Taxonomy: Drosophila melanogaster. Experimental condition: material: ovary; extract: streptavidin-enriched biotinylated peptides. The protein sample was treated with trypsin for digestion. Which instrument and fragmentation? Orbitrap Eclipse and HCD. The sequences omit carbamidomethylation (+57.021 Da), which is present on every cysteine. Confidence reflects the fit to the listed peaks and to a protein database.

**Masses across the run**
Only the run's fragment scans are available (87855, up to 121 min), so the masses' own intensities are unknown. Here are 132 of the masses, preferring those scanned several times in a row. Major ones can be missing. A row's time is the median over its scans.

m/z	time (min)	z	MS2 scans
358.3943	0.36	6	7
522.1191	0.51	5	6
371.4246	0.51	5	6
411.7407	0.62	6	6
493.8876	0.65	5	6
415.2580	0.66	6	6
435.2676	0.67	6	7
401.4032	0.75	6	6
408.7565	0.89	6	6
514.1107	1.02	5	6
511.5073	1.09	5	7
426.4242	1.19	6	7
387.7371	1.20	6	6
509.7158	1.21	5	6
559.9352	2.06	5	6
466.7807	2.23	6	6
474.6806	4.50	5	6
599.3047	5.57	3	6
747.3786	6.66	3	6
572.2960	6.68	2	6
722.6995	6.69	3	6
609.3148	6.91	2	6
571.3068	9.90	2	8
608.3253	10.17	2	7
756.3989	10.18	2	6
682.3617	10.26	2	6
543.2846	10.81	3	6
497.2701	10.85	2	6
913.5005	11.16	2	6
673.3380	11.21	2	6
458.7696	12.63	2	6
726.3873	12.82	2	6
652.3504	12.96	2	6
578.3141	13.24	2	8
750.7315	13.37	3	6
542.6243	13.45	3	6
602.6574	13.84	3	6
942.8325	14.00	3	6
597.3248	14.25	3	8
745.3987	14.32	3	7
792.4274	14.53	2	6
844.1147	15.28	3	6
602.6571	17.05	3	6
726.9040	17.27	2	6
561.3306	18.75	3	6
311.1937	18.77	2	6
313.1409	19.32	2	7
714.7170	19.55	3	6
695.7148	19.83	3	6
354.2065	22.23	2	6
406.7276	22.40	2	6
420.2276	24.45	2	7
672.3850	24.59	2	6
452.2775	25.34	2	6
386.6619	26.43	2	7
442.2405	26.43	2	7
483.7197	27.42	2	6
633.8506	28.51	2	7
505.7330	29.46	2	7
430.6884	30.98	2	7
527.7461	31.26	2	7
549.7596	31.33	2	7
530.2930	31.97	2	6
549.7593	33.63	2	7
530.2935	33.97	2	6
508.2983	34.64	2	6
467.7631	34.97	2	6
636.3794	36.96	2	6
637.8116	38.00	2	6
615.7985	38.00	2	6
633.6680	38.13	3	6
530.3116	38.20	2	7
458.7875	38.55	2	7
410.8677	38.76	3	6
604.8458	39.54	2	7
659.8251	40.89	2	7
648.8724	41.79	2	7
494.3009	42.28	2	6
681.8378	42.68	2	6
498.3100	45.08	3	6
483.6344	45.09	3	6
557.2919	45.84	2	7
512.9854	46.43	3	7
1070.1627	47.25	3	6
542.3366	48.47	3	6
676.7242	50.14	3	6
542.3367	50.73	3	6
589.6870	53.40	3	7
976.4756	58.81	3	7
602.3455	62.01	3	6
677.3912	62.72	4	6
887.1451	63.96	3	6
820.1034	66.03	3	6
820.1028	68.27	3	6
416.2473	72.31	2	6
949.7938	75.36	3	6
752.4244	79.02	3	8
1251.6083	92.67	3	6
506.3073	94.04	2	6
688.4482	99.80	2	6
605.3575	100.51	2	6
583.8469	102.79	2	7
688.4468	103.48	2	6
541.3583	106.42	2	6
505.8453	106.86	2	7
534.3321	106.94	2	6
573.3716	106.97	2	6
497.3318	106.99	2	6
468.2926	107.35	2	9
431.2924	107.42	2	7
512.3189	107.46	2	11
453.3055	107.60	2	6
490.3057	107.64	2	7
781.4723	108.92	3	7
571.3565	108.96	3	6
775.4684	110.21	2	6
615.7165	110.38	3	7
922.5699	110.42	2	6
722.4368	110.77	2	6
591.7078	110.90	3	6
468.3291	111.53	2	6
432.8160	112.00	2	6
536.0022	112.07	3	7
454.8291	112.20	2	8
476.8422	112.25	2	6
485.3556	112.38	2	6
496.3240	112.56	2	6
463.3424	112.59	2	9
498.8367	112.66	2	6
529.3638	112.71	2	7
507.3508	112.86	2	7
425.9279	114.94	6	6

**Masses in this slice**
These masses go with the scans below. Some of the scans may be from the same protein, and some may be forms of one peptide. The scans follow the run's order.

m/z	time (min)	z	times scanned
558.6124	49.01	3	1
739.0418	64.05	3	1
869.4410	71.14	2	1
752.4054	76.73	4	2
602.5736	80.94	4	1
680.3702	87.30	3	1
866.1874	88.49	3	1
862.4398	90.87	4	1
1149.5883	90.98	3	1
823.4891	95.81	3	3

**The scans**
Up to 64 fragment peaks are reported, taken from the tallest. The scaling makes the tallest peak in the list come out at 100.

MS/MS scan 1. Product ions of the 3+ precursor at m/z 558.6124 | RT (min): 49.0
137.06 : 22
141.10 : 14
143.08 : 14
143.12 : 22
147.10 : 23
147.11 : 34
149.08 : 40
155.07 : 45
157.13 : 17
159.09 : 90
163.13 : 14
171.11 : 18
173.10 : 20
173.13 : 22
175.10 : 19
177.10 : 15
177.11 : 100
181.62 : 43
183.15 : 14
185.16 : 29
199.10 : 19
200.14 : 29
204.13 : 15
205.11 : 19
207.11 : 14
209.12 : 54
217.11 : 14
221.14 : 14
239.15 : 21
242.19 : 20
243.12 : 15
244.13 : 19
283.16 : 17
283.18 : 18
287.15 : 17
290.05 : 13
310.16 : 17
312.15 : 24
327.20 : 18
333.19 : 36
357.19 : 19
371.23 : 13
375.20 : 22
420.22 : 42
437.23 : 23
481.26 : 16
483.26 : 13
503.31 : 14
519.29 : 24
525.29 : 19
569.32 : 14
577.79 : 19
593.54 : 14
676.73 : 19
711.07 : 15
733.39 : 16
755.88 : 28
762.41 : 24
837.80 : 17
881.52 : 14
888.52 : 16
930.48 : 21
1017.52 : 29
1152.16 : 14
Leading candidate: YGWLHSGPAWVSWK (99%)
Annotated peaks: 159.09 is immonium W | 420.22 is y3 | 333.19 is y2 | 147.11 is y1 | 1017.52 is y9 | 755.88 is y13(2+) | 519.29 is y4 | 437.23 is y7(2+) | 930.48 is y8 | 577.79 is y10(2+) | 357.19 is internal GWL

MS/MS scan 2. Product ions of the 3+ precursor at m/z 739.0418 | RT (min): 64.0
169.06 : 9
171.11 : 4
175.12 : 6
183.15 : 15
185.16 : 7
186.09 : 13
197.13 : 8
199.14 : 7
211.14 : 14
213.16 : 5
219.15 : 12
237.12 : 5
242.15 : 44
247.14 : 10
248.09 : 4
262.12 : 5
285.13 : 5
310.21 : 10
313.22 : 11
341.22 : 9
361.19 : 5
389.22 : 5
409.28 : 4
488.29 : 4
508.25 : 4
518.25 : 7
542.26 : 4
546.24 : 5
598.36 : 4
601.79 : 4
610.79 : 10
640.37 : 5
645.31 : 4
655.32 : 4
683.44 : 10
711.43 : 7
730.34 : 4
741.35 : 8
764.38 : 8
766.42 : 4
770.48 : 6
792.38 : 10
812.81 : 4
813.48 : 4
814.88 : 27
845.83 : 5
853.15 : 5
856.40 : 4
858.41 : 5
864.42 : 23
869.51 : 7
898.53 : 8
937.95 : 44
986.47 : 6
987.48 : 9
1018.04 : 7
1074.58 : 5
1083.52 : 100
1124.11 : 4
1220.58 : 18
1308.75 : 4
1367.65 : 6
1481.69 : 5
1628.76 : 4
Leading candidate: AGLVFVFNFHPQQSFTGYR (99%)
Annotated peaks: 1083.52 is y9 | 242.15 is b3 | 937.95 is y15(2+) | 814.88 is y13(2+) | 864.42 is y14(2+) | 1220.58 is y10 | 219.15 is internal VF-CO | 313.22 is a4 | 247.14 is internal VF | 610.79 is y10(2+) | 341.22 is b4 | 987.48 is y16(2+) | 741.35 is y12(2+) | 185.16 is internal LV-CO | 1367.65 is y11 | 175.12 is y1 | 986.47 is y8 | 213.16 is internal LV | 361.19 is internal VFN | 858.41 is y7 | 262.12 is internal FN | 546.24 is internal FNFH | 1481.69 is y12 | 285.13 is internal FH | 601.79 is y10-H2O(2+) | 508.25 is internal FVFN | 730.34 is y6 | 542.26 is y9(2+) | 488.29 is b5 | 171.11 is internal GL | 1628.76 is y13

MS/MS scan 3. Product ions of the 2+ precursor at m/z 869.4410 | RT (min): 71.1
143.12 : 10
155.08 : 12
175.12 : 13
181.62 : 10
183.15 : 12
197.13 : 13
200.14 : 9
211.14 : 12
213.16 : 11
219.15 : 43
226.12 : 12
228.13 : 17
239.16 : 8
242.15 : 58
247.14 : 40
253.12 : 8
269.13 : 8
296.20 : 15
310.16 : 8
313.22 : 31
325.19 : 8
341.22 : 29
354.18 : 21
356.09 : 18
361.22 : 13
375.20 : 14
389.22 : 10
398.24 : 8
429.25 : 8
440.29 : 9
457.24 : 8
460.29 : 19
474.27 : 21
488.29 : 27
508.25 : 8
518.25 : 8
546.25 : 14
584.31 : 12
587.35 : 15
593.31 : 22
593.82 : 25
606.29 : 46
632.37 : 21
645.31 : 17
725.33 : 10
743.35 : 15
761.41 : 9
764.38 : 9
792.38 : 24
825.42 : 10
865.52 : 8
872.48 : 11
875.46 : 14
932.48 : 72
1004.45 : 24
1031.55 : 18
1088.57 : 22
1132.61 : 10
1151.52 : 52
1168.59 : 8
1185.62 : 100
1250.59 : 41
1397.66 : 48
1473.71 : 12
Relative to scan 2, this peptide measures about 477.24 Da lighter. Shared peaks include that scan's b3, b4 and b5. Shifted by that mass: that scan's y9 to 606.29 (y5 here), y10 to 743.35 (y6 here), y12 to 1004.45 (y8 here), y13 to 1151.52 (y9 here).
Leading candidate: AGLVFVFNFHPQQSF (99%)
Annotated peaks: 242.15 is b3 | 1151.52 is y9 | 1397.66 is y11 | 606.29 is y5 | 1250.59 is y10 | 313.22 is a4 | 341.22 is b4 | 488.29 is b5 | 1004.45 is y8 | 354.18 is internal PQQ | 460.29 is a5 | 587.35 is b6 | 743.35 is y6 | 546.25 is internal FNFH | 725.33 is y6-H2O | 253.12 is y2 | 508.25 is internal FVFN

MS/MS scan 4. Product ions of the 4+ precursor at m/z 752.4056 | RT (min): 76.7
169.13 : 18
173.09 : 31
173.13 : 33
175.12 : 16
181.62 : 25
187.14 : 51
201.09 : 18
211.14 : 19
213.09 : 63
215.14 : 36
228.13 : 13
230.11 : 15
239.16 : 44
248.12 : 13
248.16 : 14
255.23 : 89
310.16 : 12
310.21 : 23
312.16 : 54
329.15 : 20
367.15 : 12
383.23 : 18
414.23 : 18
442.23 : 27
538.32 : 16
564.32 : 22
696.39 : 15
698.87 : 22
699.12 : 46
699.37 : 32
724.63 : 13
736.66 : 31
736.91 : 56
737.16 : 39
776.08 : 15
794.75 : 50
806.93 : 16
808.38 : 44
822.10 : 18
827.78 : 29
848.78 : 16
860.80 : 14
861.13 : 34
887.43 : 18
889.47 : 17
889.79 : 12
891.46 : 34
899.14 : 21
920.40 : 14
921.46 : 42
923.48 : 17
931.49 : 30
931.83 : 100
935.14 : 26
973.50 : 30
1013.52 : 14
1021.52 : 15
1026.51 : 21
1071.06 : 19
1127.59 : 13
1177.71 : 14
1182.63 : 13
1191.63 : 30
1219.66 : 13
Leading candidate: ITPDVVGAIVQEATTYFRRDRGATLEK (90%)
Annotated peaks: 312.16 is internal PDV | 187.14 is a2 | 794.75 is y21(3+) | 699.12 is y25(4+)+i | 215.14 is b2 | 861.13 is y23(3+)+i | 699.37 is y25(4+)+2i | 1191.63 is y21(2+) | 931.49 is y25(3+) | 827.78 is y22(3+) | 698.87 is y25(4+) | 899.14 is y24(3+) | 329.15 is internal QEA | 1071.06 is y18(2+) | 889.47 is y8 | 806.93 is y13(2+) | 230.11 is internal GAT | 1021.52 is y17(2+) | 860.80 is y23(3+) | 228.13 is internal VGA | 1127.59 is y19(2+) | 1182.63 is y21-H2O(2+)

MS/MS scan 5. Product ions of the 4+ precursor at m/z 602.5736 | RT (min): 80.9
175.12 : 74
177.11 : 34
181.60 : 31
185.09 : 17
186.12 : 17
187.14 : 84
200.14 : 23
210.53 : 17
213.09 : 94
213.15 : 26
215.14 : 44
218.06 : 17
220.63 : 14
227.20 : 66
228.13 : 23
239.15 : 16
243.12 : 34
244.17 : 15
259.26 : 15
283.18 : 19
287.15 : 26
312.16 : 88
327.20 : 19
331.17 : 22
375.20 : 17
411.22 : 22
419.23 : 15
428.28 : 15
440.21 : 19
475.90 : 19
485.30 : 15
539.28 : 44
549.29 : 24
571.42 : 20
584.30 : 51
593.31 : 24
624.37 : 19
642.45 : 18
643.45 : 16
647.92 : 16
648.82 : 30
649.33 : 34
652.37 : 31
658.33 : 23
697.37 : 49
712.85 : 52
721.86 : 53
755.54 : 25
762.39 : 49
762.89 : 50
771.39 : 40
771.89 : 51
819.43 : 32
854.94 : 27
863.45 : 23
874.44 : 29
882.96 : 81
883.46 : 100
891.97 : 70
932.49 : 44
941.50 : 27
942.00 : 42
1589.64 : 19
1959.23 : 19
Compared with scan 4, this peptide measures about 599.33 Da lighter. The peaks in common include scan 4's b2. Moved by the same mass, divided by the ion's charge: that scan's y17(2+) to 721.86 (y11(2+) here), y18(2+) to 771.39 (y12(2+) here), y21(2+) to 891.97 (y15(2+) here).
Leading candidate: ITPDVVGAIVQEATTYFRRDR (90%)
Annotated peaks: 883.46 is y15-NH3(2+) | 213.09 is internal PD | 312.16 is internal PDV | 187.14 is a2 | 882.96 is y15-H2O(2+) | 175.12 is y1 | 891.97 is y15(2+) | 721.86 is y11(2+) | 712.85 is y11-H2O(2+) | 584.30 is y9-H2O(2+) | 771.89 is y12(2+)+i | 762.89 is y12-H2O(2+)+i | 762.39 is y12-H2O(2+) | 215.14 is b2 | 539.28 is internal PDVVGA | 932.49 is y16-H2O(2+) | 942.00 is y16(2+)+i | 771.39 is y12(2+) | 649.33 is y10-H2O(2+)+i | 819.43 is y13-NH3(2+) | 648.82 is y10-H2O(2+) | 854.94 is y14-NH3(2+) | 941.50 is y16(2+) | 593.31 is y9(2+) | 200.14 is internal VQ-CO | 228.13 is internal VQ | 863.45 is y14(2+) | 411.22 is internal PDVV | 327.20 is internal VVGA | 185.09 is internal PD-CO

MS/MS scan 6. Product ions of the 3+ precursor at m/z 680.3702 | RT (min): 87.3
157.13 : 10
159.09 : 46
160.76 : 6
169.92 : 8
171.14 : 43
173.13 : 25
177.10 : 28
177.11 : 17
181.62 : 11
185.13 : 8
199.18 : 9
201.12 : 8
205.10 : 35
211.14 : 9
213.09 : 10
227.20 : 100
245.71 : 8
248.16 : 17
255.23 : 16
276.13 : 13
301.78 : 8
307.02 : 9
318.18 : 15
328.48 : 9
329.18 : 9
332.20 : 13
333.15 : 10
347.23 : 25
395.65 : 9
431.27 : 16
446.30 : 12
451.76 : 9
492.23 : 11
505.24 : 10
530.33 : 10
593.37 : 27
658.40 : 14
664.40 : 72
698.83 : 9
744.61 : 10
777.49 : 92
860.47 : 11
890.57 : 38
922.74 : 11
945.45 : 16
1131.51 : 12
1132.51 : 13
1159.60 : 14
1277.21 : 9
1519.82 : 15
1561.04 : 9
Leading candidate: GFAGSLAGTSNWLLAFVVTK (99%)
Annotated peaks: 777.49 is y7 | 664.40 is y6 | 159.09 is immonium W | 890.57 is y8 | 205.10 is b2 | 177.10 is a2 | 593.37 is y5 | 347.23 is y3 | 173.13 is internal SL-CO | 248.16 is y2 | 431.27 is internal LAFV | 945.45 is b11-H2O | 318.18 is internal AFV | 1132.51 is b12-NH3 | 276.13 is b3 | 332.20 is internal LAF | 446.30 is y4 | 1131.51 is b12-H2O | 333.15 is b4 | 157.13 is internal LA-CO | 329.18 is internal AGSL | 185.13 is internal LA | 201.12 is internal SL

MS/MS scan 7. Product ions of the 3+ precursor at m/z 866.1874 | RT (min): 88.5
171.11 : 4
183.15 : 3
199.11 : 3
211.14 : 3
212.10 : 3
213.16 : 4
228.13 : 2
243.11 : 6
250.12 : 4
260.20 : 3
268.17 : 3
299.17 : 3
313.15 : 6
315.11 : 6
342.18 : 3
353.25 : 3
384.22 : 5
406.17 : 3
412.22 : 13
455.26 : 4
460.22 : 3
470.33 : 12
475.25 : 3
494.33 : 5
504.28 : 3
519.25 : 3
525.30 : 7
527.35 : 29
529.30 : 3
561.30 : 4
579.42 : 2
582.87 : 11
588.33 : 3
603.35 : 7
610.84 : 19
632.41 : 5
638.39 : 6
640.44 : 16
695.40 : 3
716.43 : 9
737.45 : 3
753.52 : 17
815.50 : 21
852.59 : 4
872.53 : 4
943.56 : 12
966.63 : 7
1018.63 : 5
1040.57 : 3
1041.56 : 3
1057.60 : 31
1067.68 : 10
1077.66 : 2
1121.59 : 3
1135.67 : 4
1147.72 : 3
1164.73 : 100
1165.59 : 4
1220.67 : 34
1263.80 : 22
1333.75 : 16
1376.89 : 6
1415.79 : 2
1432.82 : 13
Leading candidate: KLFDVLVGANYIVPTNVLLGPLIK (99%)
Annotated peaks: 1164.73 is y11 | 1220.67 is b11 | 1057.60 is b10 | 527.35 is y5 | 1263.80 is y12 | 815.50 is b7 | 610.84 is b11(2+) | 753.52 is y7 | 1333.75 is b12 | 640.44 is y6 | 1432.82 is b13 | 412.22 is internal VPTN | 470.33 is y4 | 943.56 is b9 | 582.87 is y11(2+) | 1067.68 is y10 | 716.43 is b6 | 966.63 is y9 | 525.30 is internal PTNVL | 603.35 is b5 | 313.15 is internal PTN | 1376.89 is y13 | 638.39 is internal PTNVLL | 243.11 is internal GAN | 632.41 is y12(2+) | 872.53 is b8 | 171.11 is internal LG | 852.59 is y8 | 213.16 is internal VL | 529.30 is b10(2+) | 211.14 is internal PL | 268.17 is internal LGP | 342.18 is internal VGAN | 183.15 is internal PL-CO | 406.17 is internal GANY | 260.20 is y2 | 1040.57 is b10-NH3 | 504.28 is b4 | 475.25 is internal LFDV | 199.11 is internal PT | 1415.79 is b13-NH3 | 228.13 is internal VGA

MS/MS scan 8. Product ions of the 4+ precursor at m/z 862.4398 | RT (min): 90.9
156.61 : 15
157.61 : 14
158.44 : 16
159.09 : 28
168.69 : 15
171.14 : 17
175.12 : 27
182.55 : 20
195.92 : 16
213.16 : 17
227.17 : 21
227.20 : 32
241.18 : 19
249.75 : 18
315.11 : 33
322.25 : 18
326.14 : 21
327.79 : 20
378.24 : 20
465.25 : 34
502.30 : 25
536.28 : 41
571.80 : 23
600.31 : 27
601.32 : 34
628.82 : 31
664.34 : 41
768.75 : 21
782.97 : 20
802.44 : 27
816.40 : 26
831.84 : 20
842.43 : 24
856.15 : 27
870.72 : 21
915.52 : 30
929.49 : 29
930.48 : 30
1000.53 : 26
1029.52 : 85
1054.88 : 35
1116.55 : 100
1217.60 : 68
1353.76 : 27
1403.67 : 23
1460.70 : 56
Leading candidate: WPQYVAALAAAGGAFAAGTVLGWTSPAETEIVDR (90%)
Annotated peaks: 1116.55 is y10 | 1029.52 is y9 | 1217.60 is y11 | 1460.70 is y13 | 929.49 is b8 | 159.09 is immonium W | 175.12 is y1 | 1000.53 is b9 | 816.40 is b7 | 502.30 is y4 | 1403.67 is y12

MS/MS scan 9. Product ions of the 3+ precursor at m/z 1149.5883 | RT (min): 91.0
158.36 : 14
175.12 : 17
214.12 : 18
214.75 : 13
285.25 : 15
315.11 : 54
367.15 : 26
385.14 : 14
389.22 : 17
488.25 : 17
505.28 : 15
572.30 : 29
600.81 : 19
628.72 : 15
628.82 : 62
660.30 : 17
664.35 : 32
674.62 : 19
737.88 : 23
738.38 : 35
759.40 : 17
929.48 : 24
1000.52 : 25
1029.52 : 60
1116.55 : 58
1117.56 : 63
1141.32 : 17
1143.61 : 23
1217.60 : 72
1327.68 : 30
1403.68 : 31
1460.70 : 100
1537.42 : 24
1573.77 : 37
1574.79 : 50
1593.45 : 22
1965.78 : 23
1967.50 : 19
Same neutral mass as scan 8, at another charge and at about the same time. Shared peaks include that scan's b8, b9, y1, y9, y10, y11, y12 and y13.
Leading candidate: WPQYVAALAAAGGAFAAGTVLGWTSPAETEIVDR (90%)
Annotated peaks: 1460.70 is y13 | 1217.60 is y11 | 1117.56 is y10+i | 1029.52 is y9 | 1116.55 is y10 | 1573.77 is y14 | 1403.68 is y12 | 1327.68 is b14 | 1000.52 is b9 | 929.48 is b8 | 214.12 is internal AAA | 175.12 is y1 | 389.22 is y3 | 488.25 is internal PQYV

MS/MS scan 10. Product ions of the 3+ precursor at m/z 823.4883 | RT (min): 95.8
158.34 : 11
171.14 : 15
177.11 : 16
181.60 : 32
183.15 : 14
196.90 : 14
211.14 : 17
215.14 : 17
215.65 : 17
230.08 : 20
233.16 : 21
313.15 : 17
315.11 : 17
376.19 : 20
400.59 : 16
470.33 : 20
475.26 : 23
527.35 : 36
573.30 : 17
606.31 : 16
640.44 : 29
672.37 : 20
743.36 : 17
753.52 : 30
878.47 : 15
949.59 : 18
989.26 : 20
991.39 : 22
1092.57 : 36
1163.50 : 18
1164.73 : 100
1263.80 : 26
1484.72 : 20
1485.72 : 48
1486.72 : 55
Against scan 7, this peptide measures about 128.10 Da lighter. Shared peaks include that scan's y4, y5, y6, y7, y11 and y12. Moved by the same mass: scan 7's b4 to 376.19 (b3 here), b5 to 475.26 (b4 here), b11 to 1092.57 (b10 here).
Leading candidate: LFDVLVGANYIVPTNVLLGPLIK (90%)
Annotated peaks: 1164.73 is y11 | 1092.57 is b10 | 527.35 is y5 | 753.52 is y7 | 640.44 is y6 | 1263.80 is y12 | 475.26 is b4 | 233.16 is a2 | 470.33 is y4 | 376.19 is b3 | 211.14 is internal PL | 313.15 is internal PTN | 183.15 is internal PL-CO

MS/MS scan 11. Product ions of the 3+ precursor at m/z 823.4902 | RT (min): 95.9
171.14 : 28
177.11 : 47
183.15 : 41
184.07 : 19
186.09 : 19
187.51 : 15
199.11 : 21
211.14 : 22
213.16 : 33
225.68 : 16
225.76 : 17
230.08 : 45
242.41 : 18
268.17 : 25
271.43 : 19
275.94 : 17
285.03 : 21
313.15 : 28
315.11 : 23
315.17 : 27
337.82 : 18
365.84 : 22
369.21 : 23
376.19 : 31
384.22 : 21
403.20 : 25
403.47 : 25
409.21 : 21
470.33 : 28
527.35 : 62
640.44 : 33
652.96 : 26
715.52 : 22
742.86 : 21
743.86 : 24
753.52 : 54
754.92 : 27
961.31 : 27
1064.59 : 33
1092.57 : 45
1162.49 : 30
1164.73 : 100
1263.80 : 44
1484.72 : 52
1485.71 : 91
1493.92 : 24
The same precursor as scan 10 and at about the same time. Shared peaks include that scan's b3, b10, y4, y5, y6, y7, y11 and y12.
Leading candidate: LFDVLVGANYIVPTNVLLGPLIK (90%)
Annotated peaks: 1164.73 is y11 | 527.35 is y5 | 753.52 is y7 | 1092.57 is b10 | 1263.80 is y12 | 640.44 is y6 | 376.19 is b3 | 470.33 is y4 | 313.15 is internal PTN | 315.17 is internal TNV | 268.17 is internal LGP

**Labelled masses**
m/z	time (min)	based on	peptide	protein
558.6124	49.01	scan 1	YGWLHSGPAWVSWK	AGBE-RA
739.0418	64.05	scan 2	AGLVFVFNFHPQQSFTGYR	AGBE-RA
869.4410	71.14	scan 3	AGLVFVFNFHPQQSF	AGBE-RA
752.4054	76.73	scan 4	ITPDVVGAIVQEATTYFRRDRGATLEK	bsf
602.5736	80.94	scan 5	ITPDVVGAIVQEATTYFRRDR	bsf
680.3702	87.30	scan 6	GFAGSLAGTSNWLLAFVVTK	nebu
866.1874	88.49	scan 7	KLFDVLVGANYIVPTNVLLGPLIK	bsf
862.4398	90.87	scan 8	WPQYVAALAAAGGAFAAGTVLGWTSPAETEIVDR	nebu
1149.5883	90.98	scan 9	WPQYVAALAAAGGAFAAGTVLGWTSPAETEIVDR	nebu
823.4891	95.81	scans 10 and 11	LFDVLVGANYIVPTNVLLGPLIK	bsf

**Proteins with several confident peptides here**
- Scans 1, 2 and 3: 3 peptides of 1,4-alpha-glucan branching enzyme (AGBE-RA, U3NIM6). These scans cover residues 618-631 and 643-661 of its 724 residues.
- Scans 4, 5, 7, 10 and 11: 4 peptides of Leucine-rich PPR motif-containing protein, mitochondrial (bsf, Q9VJ86). These scans cover residues 569-595 and 810-833 of its 1412 residues.
- Scans 6, 8 and 9: 2 peptides of HL01062p (nebu, Q9VU17). These scans cover residues 81-114 and 458-477 of its 539 residues.